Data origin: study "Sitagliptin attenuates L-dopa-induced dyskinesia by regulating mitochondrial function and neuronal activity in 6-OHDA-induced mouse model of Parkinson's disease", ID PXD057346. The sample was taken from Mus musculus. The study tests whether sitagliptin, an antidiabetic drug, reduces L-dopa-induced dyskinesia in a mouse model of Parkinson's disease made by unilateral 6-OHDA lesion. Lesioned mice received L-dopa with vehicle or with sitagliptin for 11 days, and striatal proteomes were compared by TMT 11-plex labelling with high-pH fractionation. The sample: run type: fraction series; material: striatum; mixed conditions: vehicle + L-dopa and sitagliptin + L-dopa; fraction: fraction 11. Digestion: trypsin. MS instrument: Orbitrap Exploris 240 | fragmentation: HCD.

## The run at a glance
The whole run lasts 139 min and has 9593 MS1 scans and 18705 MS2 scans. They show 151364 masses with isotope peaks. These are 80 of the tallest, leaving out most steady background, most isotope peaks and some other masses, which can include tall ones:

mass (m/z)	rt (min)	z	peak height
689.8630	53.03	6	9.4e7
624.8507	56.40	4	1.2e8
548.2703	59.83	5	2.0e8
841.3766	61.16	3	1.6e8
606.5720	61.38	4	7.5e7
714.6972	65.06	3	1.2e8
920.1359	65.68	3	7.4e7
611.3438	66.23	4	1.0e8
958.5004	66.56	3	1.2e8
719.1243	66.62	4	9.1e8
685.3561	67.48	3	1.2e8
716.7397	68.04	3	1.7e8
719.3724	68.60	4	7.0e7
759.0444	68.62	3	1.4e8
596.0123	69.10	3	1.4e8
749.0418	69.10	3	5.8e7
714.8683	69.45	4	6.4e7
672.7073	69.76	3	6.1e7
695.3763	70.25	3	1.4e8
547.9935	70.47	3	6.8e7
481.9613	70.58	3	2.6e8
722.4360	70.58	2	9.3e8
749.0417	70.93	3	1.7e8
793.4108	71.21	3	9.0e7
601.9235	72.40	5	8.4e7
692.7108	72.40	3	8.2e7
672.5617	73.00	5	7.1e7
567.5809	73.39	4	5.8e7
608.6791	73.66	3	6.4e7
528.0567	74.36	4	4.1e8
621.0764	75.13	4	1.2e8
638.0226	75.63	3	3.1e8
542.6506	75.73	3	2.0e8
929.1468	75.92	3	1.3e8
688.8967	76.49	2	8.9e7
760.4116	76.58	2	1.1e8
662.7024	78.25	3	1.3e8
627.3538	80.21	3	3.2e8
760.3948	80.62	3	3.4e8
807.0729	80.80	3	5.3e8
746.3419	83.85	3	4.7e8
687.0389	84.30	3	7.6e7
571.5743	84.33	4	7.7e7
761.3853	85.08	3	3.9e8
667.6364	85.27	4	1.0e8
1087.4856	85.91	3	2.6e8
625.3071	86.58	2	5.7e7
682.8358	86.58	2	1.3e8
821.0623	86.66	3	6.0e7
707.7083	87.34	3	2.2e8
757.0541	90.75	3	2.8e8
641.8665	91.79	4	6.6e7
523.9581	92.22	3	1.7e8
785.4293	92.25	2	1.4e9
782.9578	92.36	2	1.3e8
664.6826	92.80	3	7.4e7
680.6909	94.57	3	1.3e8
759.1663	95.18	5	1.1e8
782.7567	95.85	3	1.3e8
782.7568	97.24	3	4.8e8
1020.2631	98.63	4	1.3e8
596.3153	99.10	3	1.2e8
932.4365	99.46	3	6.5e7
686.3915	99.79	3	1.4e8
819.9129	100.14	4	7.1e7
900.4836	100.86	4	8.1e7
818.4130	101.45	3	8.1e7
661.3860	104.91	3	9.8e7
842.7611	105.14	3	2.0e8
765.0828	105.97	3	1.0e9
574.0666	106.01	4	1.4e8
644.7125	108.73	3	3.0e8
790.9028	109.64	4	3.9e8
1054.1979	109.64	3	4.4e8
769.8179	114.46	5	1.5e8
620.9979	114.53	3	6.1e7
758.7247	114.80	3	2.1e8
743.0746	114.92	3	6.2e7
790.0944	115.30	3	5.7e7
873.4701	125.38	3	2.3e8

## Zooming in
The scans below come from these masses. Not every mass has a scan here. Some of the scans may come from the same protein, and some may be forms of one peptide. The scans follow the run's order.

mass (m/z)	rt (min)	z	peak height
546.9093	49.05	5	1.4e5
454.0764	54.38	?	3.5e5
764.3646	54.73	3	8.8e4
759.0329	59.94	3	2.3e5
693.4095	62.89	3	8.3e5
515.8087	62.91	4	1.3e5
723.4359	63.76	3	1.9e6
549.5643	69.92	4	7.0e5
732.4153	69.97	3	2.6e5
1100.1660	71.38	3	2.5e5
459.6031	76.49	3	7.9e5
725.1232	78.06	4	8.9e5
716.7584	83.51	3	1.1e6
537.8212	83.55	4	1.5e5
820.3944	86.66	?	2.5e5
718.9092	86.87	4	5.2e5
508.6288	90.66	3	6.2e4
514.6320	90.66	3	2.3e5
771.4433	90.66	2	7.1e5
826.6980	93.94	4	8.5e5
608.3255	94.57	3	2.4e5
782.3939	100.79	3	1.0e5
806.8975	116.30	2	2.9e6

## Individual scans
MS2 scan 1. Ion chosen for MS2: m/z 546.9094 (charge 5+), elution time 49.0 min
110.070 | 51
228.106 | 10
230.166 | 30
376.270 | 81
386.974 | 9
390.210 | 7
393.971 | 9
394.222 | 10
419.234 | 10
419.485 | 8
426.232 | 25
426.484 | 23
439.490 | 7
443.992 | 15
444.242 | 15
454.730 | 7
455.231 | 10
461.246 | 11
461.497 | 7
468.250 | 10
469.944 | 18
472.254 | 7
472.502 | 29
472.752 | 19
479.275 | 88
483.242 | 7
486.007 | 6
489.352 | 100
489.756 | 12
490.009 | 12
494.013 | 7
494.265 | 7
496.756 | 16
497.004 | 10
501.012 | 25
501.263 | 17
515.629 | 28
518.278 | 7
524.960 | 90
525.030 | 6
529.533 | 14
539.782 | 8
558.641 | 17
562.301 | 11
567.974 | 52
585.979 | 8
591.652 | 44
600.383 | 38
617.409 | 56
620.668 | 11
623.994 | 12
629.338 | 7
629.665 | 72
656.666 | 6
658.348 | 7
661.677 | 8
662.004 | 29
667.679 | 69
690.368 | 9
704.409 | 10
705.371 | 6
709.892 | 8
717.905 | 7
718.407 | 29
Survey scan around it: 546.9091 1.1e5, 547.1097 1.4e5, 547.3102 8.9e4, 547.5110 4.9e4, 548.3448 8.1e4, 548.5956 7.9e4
Proposed peptides:
* [+229.1629]-RTYEEGLK[+229.1629]HEANNLQLK[+229.1629], 99%
Source protein: Stress-induced-phosphoprotein 1 (Stip1, Q60864)
Ions assigned: 376.27 y1, 489.35 y2, 617.41 y3, 390.21 b4++, 454.73 b5++, 483.24 b6++, 539.78 b7++, 718.41 b8++, 479.28 b8+++, 524.96 b9+++, 567.97 b10+++, 591.65 b11+++, 629.67 b12+++, 667.68 b13+++, 705.37 b14+++, 600.38 y3-NH3, 709.89 b8-NH3++, 110.07 immonium H, 230.17 intact tag

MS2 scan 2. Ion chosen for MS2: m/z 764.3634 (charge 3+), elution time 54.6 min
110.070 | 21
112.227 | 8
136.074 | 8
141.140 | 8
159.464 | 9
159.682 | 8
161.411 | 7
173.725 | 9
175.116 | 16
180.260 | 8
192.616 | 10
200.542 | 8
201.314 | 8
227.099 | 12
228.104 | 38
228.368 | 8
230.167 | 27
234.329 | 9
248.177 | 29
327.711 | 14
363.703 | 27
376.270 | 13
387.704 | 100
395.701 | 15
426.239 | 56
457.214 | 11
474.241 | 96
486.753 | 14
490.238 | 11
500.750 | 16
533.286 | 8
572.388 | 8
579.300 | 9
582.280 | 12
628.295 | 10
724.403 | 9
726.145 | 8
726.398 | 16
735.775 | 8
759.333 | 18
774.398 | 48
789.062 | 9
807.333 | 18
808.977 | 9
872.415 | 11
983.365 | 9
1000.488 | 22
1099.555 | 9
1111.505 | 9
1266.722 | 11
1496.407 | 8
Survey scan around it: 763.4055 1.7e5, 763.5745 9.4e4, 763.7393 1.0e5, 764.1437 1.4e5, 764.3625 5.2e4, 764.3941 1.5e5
Proposed peptides:
* [+229.1629]-RAMADPEVQQIM[+15.9949]SDPAMR, 90%
Source protein: Stress-induced-phosphoprotein 1 (Stip1, Q60864)
Ions assigned: 175.12 y1, 474.24 y4, 774.40 b5, 387.70 b5++, 1000.49 b7, 500.75 b7++, 1099.56 b8, 457.21 y4-NH3, 759.33 y7-CH4SO, 872.42 y8-CH4SO, 582.28 int PEVQQ, 230.17 intact tag

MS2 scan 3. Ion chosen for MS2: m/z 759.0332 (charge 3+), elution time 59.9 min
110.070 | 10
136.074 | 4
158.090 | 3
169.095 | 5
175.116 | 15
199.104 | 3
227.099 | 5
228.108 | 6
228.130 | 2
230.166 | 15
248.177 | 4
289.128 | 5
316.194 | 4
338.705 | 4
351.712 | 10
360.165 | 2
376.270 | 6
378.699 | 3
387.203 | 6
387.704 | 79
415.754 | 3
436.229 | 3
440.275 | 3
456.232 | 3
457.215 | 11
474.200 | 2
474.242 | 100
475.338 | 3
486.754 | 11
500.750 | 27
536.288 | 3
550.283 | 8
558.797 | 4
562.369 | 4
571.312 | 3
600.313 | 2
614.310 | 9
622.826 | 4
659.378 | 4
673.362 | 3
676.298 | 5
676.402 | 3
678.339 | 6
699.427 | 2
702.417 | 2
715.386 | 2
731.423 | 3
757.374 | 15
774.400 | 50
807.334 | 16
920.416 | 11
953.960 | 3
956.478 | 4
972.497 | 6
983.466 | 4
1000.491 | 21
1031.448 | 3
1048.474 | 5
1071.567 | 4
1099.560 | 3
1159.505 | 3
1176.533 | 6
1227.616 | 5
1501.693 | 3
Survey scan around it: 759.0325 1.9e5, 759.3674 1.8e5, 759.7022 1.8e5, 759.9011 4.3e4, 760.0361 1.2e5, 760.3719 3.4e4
Relative to scan 2, the neutral mass is about 15.99 Da lighter. Shared peaks include scan 2's b5, b5++, b7, b7++, b8, y1 and y4.
Proposed peptides:
* [+229.1629]-RAMADPEVQQIMSDPAMR, 99%
Source protein: Stress-induced-phosphoprotein 1 (Stip1, Q60864)
Ions assigned: 175.12 y1, 474.24 y4, 676.30 y6, 807.33 y7, 920.42 y8, 1048.47 y9, 1176.53 y10, 1501.69 y13, 659.38 b4, 774.40 b5, 387.70 b5++, 436.23 b6++, 1000.49 b7, 500.75 b7++, 1099.56 b8, 550.28 b8++, 1227.62 b9, 614.31 b9++, 678.34 b10++, 158.09 y1-NH3, 289.13 y2-NH3, 360.17 y3-NH3, 456.23 y4-H2O, 457.22 y4-NH3, 1031.45 y9-NH3, 1159.51 y10-NH3, 440.28 b2-NH3, 571.31 b3-NH3, 757.37 b5-NH3, 378.70 b5-H2O++, 983.47 b7-NH3, 972.50 a7, 1071.57 a8, 169.10 int PA, 199.10 int PE-CO, 227.10 int PE, 228.13 int VQ, 230.17 intact tag

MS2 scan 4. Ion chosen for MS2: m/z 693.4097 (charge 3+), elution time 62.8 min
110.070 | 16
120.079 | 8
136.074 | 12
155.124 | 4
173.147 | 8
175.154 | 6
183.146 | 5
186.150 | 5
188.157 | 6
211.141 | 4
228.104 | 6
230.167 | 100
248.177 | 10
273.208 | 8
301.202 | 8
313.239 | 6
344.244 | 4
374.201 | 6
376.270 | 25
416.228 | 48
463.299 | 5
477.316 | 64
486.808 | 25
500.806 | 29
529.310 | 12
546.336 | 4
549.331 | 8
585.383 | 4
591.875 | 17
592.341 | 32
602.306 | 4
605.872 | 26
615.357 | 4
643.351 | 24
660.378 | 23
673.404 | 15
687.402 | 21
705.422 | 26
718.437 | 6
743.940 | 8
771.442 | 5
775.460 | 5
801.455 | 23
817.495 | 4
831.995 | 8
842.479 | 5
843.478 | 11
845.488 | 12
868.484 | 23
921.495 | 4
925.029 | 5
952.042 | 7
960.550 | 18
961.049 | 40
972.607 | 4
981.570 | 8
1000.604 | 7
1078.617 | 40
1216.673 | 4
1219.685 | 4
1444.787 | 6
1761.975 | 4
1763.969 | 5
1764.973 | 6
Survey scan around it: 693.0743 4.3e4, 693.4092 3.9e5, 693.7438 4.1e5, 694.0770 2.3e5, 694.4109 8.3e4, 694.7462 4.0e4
Proposed peptides:
* [+229.1629]-ADLNK[+229.1629]PLYIDTK[+229.1629], 99%
Source protein: Isoform 2 of SH3 and multiple ankyrin repeat domains protein 2 (Shank2, Q80Z38-2) (or a close relative)
Ions assigned: 376.27 y1, 477.32 y2, 592.34 y3, 705.42 y4, 868.48 y5, 981.57 y6, 1078.62 y7, 718.44 y8++, 775.46 y9++, 832.00 y10++, 301.20 b1, 416.23 b2, 529.31 b3, 643.35 b4, 1000.60 b5, 500.81 b5++, 549.33 b6++, 605.87 b7++, 687.40 b8++, 743.94 b9++, 801.46 b10++, 273.21 a1, 615.36 a4, 972.61 a5, 183.15 int PL-CO, 211.14 int PL, 374.20 int PLY, 585.38 int LNK[+229.1629], 602.31 int PLYID, 136.07 immonium Y, 230.17 intact tag

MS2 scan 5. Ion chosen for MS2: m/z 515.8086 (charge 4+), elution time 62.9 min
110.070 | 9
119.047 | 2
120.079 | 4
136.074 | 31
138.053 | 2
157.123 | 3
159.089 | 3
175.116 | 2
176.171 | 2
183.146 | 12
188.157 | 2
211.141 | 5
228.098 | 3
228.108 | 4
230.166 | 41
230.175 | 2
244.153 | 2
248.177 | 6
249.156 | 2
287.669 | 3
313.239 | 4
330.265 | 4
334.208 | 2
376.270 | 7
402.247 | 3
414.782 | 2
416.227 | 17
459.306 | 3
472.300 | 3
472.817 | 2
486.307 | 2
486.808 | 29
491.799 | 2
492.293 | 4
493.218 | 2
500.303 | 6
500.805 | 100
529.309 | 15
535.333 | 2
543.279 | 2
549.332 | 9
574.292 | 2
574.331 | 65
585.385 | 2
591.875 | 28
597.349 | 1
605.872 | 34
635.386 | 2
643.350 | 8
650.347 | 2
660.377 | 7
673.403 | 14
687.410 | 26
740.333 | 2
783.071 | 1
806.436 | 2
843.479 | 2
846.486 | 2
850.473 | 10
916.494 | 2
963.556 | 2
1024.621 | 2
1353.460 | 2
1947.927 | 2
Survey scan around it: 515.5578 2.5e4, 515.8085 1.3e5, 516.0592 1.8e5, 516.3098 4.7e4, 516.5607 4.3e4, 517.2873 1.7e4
Against scan 4, the neutral mass is about 18.00 Da lighter. The peaks in common include scan 4's b2, b3, b4, b5++, b6++, b7++ and y1. Moved by the same mass: scan 4's y2 to 459.31, y3 to 574.33, y4 to 687.41, y5 to 850.47, y6 to 963.56.
Proposed peptides:
* [+229.1629]-ADLNK[+229.1629]PLYIDT[-18.0106]K[+229.1629], 60%
* [+229.1629]-ADLNK[+229.1629]PLYID[-18.0106]TK[+229.1629], 30%
The site of the modification is ambiguous.
Source protein: Isoform 2 of SH3 and multiple ankyrin repeat domains protein 2 (Shank2, Q80Z38-2) (or a close relative)
Ions assigned for the leading candidate: 376.27 y1, 459.31 y2, 574.33 y3, 287.67 y3++, 687.41 y4, 850.47 y5, 963.56 y6, 416.23 b2, 529.31 b3, 643.35 b4, 500.81 b5++, 549.33 b6++, 605.87 b7++, 491.80 b5-H2O++, 492.29 b5-NH3++, 183.15 int PL-CO, 211.14 int PL, 472.30 int NK[+229.1629], 585.39 int LNK[+229.1629], 136.07 immonium Y, 230.17 intact tag

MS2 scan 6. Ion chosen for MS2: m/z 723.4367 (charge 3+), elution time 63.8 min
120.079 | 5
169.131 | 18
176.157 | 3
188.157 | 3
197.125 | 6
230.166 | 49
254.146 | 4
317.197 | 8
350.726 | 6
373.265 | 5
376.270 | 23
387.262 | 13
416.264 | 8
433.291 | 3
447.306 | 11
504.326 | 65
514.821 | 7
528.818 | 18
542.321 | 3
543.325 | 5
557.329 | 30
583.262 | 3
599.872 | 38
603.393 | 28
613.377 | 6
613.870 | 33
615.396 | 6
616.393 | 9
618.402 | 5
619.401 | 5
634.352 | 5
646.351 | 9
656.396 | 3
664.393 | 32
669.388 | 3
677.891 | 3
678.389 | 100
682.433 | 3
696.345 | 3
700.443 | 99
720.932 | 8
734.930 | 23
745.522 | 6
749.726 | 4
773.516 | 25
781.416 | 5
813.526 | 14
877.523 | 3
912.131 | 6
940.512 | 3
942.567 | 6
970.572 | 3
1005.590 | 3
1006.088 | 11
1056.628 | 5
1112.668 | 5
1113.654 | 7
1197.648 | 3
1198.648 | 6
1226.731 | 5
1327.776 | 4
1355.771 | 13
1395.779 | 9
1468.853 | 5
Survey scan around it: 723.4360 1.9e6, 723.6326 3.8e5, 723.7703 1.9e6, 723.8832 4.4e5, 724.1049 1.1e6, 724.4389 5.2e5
Proposed peptides:
* [+229.1629]-SVK[+229.1629]PGEGLELPVGAK[+229.1629], 99%
Source protein: Isoform 2 of SH3 and multiple ankyrin repeat domains protein 2 (Shank2, Q80Z38-2) (or a close relative)
Ions assigned: 376.27 y1, 447.31 y2, 504.33 y3, 603.39 y4, 700.44 y5, 350.73 y5++, 813.53 y6, 942.57 y7, 1112.67 y9, 1395.78 y12, 317.20 b1, 416.26 b2, 773.52 b3, 387.26 b3++, 1056.63 b6, 528.82 b6++, 1113.65 b7, 557.33 b7++, 1226.73 b8, 613.87 b8++, 1355.77 b9, 678.39 b9++, 1468.85 b10, 734.93 b10++, 669.39 b9-H2O++, 745.52 a3, 1327.78 a9, 169.13 int PV-CO, 197.13 int PV, 254.15 int PVG, 583.26 int PGEGLE, 230.17 intact tag

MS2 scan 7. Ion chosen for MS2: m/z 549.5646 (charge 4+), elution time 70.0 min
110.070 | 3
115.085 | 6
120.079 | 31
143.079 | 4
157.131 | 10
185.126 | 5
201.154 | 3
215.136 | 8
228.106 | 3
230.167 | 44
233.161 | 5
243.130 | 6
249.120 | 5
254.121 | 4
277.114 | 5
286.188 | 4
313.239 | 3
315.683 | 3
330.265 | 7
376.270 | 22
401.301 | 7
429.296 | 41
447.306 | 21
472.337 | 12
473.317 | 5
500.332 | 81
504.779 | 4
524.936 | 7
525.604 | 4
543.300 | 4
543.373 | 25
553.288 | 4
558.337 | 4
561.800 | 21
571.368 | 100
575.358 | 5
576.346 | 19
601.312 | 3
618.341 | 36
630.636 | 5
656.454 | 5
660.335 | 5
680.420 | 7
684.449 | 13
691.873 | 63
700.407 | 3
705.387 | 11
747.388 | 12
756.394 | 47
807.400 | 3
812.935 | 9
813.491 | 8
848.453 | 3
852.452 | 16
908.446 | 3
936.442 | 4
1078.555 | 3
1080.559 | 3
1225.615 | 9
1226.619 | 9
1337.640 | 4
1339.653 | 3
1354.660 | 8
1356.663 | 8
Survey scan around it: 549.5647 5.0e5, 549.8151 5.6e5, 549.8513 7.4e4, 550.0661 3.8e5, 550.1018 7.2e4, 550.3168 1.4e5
Proposed peptides:
* K[+229.1629]AAALEFLNRFEEAK[+229.1629], 99%
Source protein: Stress-induced-phosphoprotein 1 (Stip1, Q60864)
Ions assigned: 376.27 y1, 447.31 y2, 576.35 y3, 705.39 y4, 852.45 y5, 504.78 y6++, 561.80 y7++, 618.34 y8++, 691.87 y9++, 756.39 y10++, 812.94 y11++, 848.45 y12++, 429.30 b2, 500.33 b3, 571.37 b4, 286.19 b4++, 684.45 b5, 813.49 b6, 558.34 y3-H2O, 553.29 y7-NH3++, 747.39 y10-H2O++, 330.27 a1, 401.30 a2, 472.34 a3, 543.37 a4, 656.45 a5, 115.09 int AA-CO, 143.08 int AA, 157.13 int AL-CO, 185.13 int AL, 215.14 int LE-CO, 243.13 int LE, 249.12 int EF-CO, 277.11 int EF, 120.08 immonium F, 230.17 intact tag

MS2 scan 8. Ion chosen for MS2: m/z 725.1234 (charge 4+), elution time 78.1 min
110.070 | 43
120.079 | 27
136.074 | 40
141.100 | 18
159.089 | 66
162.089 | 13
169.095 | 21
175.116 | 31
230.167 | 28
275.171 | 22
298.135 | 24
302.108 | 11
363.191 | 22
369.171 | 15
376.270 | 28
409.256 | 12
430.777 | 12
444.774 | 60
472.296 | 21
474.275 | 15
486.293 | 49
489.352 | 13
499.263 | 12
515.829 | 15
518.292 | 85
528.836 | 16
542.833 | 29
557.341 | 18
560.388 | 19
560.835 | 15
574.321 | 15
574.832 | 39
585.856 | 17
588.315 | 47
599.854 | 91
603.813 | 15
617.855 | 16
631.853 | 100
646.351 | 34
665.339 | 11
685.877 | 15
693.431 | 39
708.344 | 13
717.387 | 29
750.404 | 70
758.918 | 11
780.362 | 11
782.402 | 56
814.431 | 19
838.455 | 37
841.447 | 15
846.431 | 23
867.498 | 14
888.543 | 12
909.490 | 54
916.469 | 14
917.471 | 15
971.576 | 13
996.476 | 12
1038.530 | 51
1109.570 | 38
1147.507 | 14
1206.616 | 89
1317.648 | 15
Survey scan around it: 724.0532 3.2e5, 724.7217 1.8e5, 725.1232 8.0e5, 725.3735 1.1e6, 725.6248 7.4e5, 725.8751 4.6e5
Proposed peptides:
* [+229.1629]-K[+229.1629]ETAM[+15.9949]INWDQPAEAIHNWIR, 99%
Source protein: Cytosolic 10-formyltetrahydrofolate dehydrogenase (Aldh1l1, Q8R0Y6)
Ions assigned: 175.12 y1, 474.28 y3, 588.32 y4, 363.19 y5++, 838.46 y6, 909.49 y7, 1038.53 y8, 1109.57 y9, 1206.62 y10, 603.81 y10++, 409.26 b3++, 888.54 b4, 444.77 b4++, 518.29 b5++, 574.83 b6++, 631.85 b7++, 782.40 b9++, 846.43 b10++, 708.34 y5-NH3, 1317.65 y11-NH3, 971.58 b5-CH4SO, 141.10 int PA-CO, 169.10 int PA, 298.14 int PAE, 302.11 int WD, 369.17 int PAEA, 110.07 immonium H, 159.09 immonium W, 230.17 intact tag
Apparently also in the isolation window: [+229.1629]-TSIDAYDNFDNISLAQR/3 at m/z 724.69, with 574.32 y5, 646.35 b4, 717.39 b5, 916.47 y8

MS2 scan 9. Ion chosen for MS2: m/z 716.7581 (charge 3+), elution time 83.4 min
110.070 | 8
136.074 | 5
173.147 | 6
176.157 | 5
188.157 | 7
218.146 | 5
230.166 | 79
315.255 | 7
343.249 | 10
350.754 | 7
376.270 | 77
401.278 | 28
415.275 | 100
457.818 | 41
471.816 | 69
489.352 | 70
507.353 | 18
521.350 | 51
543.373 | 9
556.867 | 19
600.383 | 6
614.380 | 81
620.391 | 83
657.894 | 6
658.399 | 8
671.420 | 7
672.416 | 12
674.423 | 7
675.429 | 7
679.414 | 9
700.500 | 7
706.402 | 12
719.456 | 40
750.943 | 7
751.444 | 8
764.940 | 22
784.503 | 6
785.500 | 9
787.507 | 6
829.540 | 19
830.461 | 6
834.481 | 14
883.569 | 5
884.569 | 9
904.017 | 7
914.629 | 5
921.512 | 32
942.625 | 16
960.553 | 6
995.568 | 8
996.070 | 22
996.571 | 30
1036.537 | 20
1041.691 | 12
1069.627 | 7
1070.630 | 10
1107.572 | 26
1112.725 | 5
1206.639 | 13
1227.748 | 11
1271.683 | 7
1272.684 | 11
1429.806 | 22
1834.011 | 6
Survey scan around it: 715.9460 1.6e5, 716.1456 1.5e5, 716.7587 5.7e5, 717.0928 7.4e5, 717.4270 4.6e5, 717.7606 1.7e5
Proposed peptides:
* [+229.1629]-LK[+229.1629]EIVADSDVMLK[+229.1629], 99%
Source protein: Cytosolic 5'-nucleotidase 3A (Nt5c3a, Q9D020)
Ions assigned: 376.27 y1, 489.35 y2, 620.39 y3, 719.46 y4, 834.48 y5, 921.51 y6, 1036.54 y7, 1107.57 y8, 1206.64 y9, 343.25 b1, 700.50 b2, 350.75 b2++, 829.54 b3, 415.28 b3++, 942.63 b4, 471.82 b4++, 1041.69 b5, 521.35 b5++, 1112.73 b6, 556.87 b6++, 1227.75 b7, 614.38 b7++, 657.89 b8++, 1429.81 b9, 764.94 b10++, 830.46 b11++, 706.40 b9-H2O++, 315.26 a1, 914.63 a4, 600.38 int K[+229.1629]EI, 230.17 intact tag, 658.40 b8++ 13C

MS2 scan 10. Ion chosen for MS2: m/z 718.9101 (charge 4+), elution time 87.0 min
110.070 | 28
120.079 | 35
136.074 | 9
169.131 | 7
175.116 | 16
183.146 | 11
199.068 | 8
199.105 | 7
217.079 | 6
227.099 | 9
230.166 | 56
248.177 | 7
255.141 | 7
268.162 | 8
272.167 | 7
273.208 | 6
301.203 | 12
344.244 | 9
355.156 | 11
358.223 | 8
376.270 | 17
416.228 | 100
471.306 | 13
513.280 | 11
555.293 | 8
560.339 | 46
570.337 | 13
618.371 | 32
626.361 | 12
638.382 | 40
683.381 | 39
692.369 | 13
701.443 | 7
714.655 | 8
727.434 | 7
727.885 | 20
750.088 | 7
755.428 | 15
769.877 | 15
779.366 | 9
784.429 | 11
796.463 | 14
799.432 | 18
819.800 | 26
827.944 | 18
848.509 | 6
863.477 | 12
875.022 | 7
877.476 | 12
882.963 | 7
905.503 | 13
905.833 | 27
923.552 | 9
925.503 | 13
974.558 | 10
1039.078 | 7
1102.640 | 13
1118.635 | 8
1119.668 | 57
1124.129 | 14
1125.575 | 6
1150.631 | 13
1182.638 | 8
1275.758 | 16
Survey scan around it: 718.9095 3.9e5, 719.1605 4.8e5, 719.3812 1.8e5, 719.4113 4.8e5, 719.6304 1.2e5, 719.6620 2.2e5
Proposed peptides:
* [+229.1629]-ADPLGLEAEK[+229.1629]DGVPVFK[+229.1629]FPR, 99%
Source protein: Cytosolic 10-formyltetrahydrofolate dehydrogenase (Aldh1l1, Q8R0Y6)
Ions assigned: 175.12 y1, 272.17 y2, 923.55 y5, 1119.67 y7, 560.34 y7++, 1275.76 y9, 638.38 y9++, 974.56 y13++, 1039.08 y14++, 1124.13 y16++, 819.80 y18+++, 301.20 b1, 416.23 b2, 513.28 b3, 626.36 b4, 683.38 b5, 796.46 b6, 925.50 b7, 1125.58 b9, 799.43 b11++, 827.94 b12++, 877.48 b13++, 255.14 y2-NH3, 1102.64 y7-NH3, 273.21 a1, 714.66 p-NH3++++, 268.16 int PLG, 701.44 int PVFK[+229.1629], 848.51 int PVFK[+229.1629]F, 120.08 immonium F, 230.17 intact tag

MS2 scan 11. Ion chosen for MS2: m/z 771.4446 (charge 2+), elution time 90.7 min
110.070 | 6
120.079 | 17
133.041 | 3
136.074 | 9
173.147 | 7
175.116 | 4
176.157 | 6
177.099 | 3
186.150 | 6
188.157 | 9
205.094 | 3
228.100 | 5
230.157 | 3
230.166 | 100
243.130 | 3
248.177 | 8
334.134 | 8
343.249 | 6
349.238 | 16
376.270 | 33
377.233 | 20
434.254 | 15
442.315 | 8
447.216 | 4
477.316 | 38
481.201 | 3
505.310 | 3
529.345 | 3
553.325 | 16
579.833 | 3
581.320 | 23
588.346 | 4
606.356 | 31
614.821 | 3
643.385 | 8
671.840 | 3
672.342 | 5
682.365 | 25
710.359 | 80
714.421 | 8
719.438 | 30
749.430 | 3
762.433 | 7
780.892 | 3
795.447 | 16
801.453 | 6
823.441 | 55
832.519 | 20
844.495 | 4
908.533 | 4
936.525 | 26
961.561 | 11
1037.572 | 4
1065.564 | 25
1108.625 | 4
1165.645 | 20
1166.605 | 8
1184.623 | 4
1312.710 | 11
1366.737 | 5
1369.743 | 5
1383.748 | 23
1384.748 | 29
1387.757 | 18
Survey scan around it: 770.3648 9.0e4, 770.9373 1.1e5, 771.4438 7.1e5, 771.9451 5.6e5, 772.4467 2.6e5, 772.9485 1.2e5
Proposed peptides:
* [+229.1629]-FGFEIIETK[+229.1629], 99%
Source protein: N-alpha-acetyltransferase 50 (Naa50, Q6PGB6)
Ions assigned: 376.27 y1, 477.32 y2, 606.36 y3, 719.44 y4, 832.52 y5, 961.56 y6, 1108.63 y7, 1165.65 y8, 377.23 b1, 434.25 b2, 581.32 b3, 710.36 b4, 823.44 b5, 936.53 b6, 1065.56 b7, 1166.61 b8, 588.35 y3-H2O, 349.24 a1, 553.33 a3, 682.37 a4, 795.45 a5, 908.53 a6, 1037.57 a7, 762.43 p-H2O++, 177.10 int GF-CO, 205.09 int GF, 243.13 int EI, 334.13 int GFE, 447.22 int GFEI, 120.08 immonium F, 230.17 intact tag

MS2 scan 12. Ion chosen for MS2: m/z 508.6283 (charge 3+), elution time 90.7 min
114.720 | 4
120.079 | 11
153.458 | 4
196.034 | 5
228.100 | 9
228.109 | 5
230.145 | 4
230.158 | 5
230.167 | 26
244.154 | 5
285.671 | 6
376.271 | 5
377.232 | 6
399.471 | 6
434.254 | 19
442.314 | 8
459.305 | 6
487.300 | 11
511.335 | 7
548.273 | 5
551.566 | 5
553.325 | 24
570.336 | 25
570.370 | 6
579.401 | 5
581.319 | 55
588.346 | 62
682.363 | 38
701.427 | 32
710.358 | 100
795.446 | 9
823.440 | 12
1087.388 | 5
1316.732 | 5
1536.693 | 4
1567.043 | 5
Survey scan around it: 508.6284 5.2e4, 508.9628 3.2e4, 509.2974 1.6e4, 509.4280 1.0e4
Against scan 11, this peptide measures about 18.01 Da lighter. The peaks in common include that scan's b1, b2, b3, b4, b5 and y1. Shifted by that mass: that scan's y2 to 459.31, y3 to 588.35, y4 to 701.43.
Proposed peptides:
* [+229.1629]-FGFEIIET[-18.0106]K[+229.1629], 90%
Source protein: N-alpha-acetyltransferase 50 (Naa50, Q6PGB6)
Ions assigned: 376.27 y1, 459.31 y2, 230.16 y2++, 588.35 y3, 701.43 y4, 377.23 b1, 434.25 b2, 581.32 b3, 710.36 b4, 823.44 b5, 570.34 y3-H2O, 285.67 y3-H2O++, 553.33 a3, 682.36 a4, 795.45 a5, 120.08 immonium F, 230.17 intact tag

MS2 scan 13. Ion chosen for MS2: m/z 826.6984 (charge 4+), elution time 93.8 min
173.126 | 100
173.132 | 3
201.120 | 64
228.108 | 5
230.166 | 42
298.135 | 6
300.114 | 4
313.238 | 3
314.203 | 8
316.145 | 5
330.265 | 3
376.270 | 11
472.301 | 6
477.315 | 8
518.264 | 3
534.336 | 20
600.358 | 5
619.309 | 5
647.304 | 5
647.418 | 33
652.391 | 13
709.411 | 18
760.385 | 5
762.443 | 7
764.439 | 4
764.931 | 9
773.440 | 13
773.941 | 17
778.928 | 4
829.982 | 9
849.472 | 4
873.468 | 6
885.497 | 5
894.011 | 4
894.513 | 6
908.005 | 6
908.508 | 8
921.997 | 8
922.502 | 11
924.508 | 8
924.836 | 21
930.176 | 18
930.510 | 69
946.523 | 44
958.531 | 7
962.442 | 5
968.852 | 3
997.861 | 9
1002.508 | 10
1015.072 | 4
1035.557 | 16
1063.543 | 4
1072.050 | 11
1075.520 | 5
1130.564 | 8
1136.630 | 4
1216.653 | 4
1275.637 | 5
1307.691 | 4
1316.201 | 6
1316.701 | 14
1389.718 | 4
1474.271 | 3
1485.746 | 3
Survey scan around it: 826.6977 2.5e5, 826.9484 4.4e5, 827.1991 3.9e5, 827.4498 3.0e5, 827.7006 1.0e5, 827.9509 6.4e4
Proposed peptides:
* SLLSDPTYRELIEQLQNK[+229.1629]PSDLGTK[+229.1629], 99%
Source protein: Stress-induced-phosphoprotein 1 (Stip1, Q60864)
Ions assigned: 376.27 y1, 477.32 y2, 534.34 y3, 647.42 y4, 762.44 y5, 849.47 y6, 946.52 y7, 652.39 y8++, 709.41 y9++, 773.44 y10++, 829.98 y11++, 894.01 y12++, 958.53 y13++, 1015.07 y14++, 930.18 y20+++, 201.12 b2, 314.20 b3, 1275.64 b11, 764.44 y10-H2O++, 764.93 y10-NH3++, 885.50 y12-NH3++, 173.13 a2, 298.14 int LSD-H2O, 300.11 int SDP, 316.15 int LSD, 472.30 int NK[+229.1629], 518.26 int PTYR, 600.36 int QNK[+229.1629], 647.30 int PTYRE, 760.39 int PTYREL, 230.17 intact tag, 773.94 y10++ 13C, 894.51 y12++ 13C

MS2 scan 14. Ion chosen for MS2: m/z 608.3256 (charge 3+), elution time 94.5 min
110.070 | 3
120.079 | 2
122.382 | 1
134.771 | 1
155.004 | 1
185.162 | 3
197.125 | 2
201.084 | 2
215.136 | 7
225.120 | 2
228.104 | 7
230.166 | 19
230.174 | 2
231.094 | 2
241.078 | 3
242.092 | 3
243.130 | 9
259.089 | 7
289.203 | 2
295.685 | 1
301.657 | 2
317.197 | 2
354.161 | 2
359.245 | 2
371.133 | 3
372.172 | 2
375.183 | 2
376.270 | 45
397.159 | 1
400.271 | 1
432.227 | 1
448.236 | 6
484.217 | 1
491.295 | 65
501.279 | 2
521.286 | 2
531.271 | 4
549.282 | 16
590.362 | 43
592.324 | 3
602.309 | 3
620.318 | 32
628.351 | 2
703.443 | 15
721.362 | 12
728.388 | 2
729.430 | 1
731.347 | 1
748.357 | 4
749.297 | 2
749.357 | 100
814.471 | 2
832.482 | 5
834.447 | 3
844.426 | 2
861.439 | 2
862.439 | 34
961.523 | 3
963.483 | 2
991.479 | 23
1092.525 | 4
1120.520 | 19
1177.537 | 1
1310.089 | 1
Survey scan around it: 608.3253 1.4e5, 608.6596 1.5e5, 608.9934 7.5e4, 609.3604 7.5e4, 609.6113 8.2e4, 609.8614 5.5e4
Proposed peptides:
* [+229.1629]-SMTAELEELVDK[+229.1629], 99%
Source protein: Isoform 2 of SH3 and multiple ankyrin repeat domains protein 2 (Shank2, Q80Z38-2) (or a close relative)
Ions assigned: 376.27 y1, 491.30 y2, 590.36 y3, 295.69 y3++, 703.44 y4, 832.48 y5, 961.52 y6, 317.20 b1, 448.24 b2, 549.28 b3, 620.32 b4, 749.36 b5, 862.44 b6, 991.48 b7, 1120.52 b8, 359.25 y1-NH3, 814.47 y5-H2O, 531.27 b3-H2O, 602.31 b4-H2O, 731.35 b5-H2O, 844.43 b6-H2O, 289.20 a1, 521.29 a3, 592.32 a4, 721.36 a5, 834.45 a6, 963.48 a7, 1092.53 a8, 201.08 int AE, 215.14 int EL-CO, 225.12 int EL-H2O, 231.09 int EE-CO, 241.08 int EE-H2O, 243.13 int EL, 259.09 int EE, 354.16 int ELE-H2O, 372.17 int ELE, 230.17 intact tag

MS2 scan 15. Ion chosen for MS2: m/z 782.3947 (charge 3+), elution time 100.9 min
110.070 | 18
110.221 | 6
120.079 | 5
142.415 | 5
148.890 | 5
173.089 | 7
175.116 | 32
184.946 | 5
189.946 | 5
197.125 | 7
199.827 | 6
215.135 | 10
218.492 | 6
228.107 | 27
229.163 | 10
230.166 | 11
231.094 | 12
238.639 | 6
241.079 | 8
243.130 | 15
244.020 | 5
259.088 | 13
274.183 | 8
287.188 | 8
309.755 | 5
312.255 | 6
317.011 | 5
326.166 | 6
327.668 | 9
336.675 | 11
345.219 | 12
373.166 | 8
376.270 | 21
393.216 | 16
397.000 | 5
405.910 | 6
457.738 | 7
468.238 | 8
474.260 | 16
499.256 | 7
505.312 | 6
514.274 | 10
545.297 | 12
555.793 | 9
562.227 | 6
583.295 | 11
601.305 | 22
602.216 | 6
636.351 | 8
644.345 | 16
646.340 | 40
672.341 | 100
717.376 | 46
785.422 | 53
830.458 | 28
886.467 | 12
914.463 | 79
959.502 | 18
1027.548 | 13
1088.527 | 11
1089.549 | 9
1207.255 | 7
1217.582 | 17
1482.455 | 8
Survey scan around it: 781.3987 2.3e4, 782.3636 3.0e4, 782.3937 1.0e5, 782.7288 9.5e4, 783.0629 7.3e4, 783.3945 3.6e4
Proposed peptides:
* [+229.1629]-GS[-18.0106]ASSALELTEEELATAEAVR, 40%
* [+229.1629]-GSAS[-18.0106]SALELTEEELATAEAVR, 40%
* [+229.1629]-GSASS[-18.0106]ALELTEEELATAEAVR, 5%
The site of the modification is ambiguous.
Source protein: Cytosolic 10-formyltetrahydrofolate dehydrogenase (Aldh1l1, Q8R0Y6)
Ions assigned for the leading candidate: 175.12 y1, 274.18 y2, 345.22 y3, 474.26 y4, 545.30 y5, 646.34 y6, 717.38 y7, 830.46 y8, 959.50 y9, 1217.58 y11, 287.19 b1, 514.27 b4, 601.31 b5, 672.34 b6, 785.42 b7, 914.46 b8, 1027.55 b9, 583.30 b5-H2O, 644.35 a6, 886.47 a8, 173.09 int AT, 197.13 int LT-H2O, 215.14 int LT, 231.09 int TE, 241.08 int EE-H2O, 243.13 int LE, 259.09 int EE, 373.17 int ATAE, 230.17 intact tag

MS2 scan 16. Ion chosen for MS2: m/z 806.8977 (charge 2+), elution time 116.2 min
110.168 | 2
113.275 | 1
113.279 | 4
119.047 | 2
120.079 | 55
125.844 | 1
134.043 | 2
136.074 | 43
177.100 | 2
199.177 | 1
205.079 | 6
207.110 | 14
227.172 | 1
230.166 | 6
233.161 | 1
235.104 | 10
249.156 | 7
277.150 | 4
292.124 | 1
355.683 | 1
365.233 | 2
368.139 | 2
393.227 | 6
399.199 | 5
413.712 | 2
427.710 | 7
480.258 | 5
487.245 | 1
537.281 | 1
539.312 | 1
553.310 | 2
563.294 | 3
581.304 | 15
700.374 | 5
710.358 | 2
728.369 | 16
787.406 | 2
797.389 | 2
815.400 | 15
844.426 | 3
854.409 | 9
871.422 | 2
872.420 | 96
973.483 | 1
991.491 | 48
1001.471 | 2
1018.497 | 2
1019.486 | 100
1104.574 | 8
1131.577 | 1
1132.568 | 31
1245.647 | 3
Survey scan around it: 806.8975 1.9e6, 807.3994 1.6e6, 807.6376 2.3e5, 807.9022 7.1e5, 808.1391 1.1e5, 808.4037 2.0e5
Proposed peptides:
* [+229.1629]-YSTFSGFIIYAD, 99%
Source protein: Complement C1q-like protein 3 (C1ql3, Q9ESN4)
Ions assigned: 134.04 y1, 205.08 y2, 368.14 y3, 393.23 b1, 480.26 b2, 581.30 b3, 728.37 b4, 815.40 b5, 872.42 b6, 1019.49 b7, 1132.57 b8, 1245.65 b9, 563.29 b3-H2O, 710.36 b4-H2O, 797.39 b5-H2O, 854.41 b6-H2O, 1001.47 b7-H2O, 365.23 a1, 553.31 a3, 700.37 a4, 787.41 a5, 844.43 a6, 991.49 a7, 1104.57 a8, 199.18 int II-CO, 207.11 int FS-CO, 227.17 int II, 235.10 int FS, 249.16 int IY-CO, 277.15 int IY, 292.12 int FSG, 120.08 immonium F, 136.07 immonium Y, 230.17 intact tag

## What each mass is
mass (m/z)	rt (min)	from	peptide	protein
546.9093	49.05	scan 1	[+229.1629]-RTYEEGLK[+229.1629]HEANNLQLK[+229.1629]	Stip1
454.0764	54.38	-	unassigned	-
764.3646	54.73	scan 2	[+229.1629]-RAMADPEVQQIM[+15.9949]SDPAMR	Stip1
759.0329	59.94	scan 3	[+229.1629]-RAMADPEVQQIMSDPAMR	Stip1
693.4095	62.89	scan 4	[+229.1629]-ADLNK[+229.1629]PLYIDTK[+229.1629]	Shank2 (or a close relative)
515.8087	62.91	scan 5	[+229.1629]-ADLNK[+229.1629]PLYIDT[-18.0106]K[+229.1629] (site uncertain)	Shank2 (or a close relative)
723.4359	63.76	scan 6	[+229.1629]-SVK[+229.1629]PGEGLELPVGAK[+229.1629]	Shank2 (or a close relative)
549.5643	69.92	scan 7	K[+229.1629]AAALEFLNRFEEAK[+229.1629]	Stip1
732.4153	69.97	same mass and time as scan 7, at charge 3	K[+229.1629]AAALEFLNRFEEAK[+229.1629]	Stip1
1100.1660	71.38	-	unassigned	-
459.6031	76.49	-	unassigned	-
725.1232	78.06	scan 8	[+229.1629]-K[+229.1629]ETAM[+15.9949]INWDQPAEAIHNWIR	Aldh1l1
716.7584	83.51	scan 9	[+229.1629]-LK[+229.1629]EIVADSDVMLK[+229.1629]	Nt5c3a
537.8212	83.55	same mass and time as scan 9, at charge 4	[+229.1629]-LK[+229.1629]EIVADSDVMLK[+229.1629]	Nt5c3a
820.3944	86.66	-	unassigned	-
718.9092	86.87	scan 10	[+229.1629]-ADPLGLEAEK[+229.1629]DGVPVFK[+229.1629]FPR	Aldh1l1
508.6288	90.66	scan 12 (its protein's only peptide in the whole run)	[+229.1629]-FGFEIIET[-18.0106]K[+229.1629]	Naa50 (rests on one peptide)
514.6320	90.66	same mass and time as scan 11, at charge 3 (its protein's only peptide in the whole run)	[+229.1629]-FGFEIIETK[+229.1629]	Naa50 (rests on one peptide)
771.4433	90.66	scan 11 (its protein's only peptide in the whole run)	[+229.1629]-FGFEIIETK[+229.1629]	Naa50 (rests on one peptide)
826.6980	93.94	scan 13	SLLSDPTYRELIEQLQNK[+229.1629]PSDLGTK[+229.1629]	Stip1
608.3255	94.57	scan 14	[+229.1629]-SMTAELEELVDK[+229.1629]	Shank2 (or a close relative)
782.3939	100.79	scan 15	[+229.1629]-GS[-18.0106]ASSALELTEEELATAEAVR (site uncertain)	Aldh1l1
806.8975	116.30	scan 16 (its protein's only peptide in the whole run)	[+229.1629]-YSTFSGFIIYAD	C1ql3 (rests on one peptide)

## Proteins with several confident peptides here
- Scans 1, 2, 3, 7 and 13: 4 peptides of Stress-induced-phosphoprotein 1 (Stip1, Q60864). These scans cover residues 78-109, 145-169 and 488-505 of its 543 residues.
- Scans 4, 5, 6 and 14: 3 peptides of Isoform 2 of SH3 and multiple ankyrin repeat domains protein 2 (Shank2, Q80Z38-2). These scans cover residues 372-383, 862-873 and 1260-1274 of its 1472 residues. Each could also come from a close relative.
- Scans 8, 10 and 15: 3 peptides of Cytosolic 10-formyltetrahydrofolate dehydrogenase (Aldh1l1, Q8R0Y6). These scans cover residues 39-58, 206-225 and 308-328 of its 902 residues.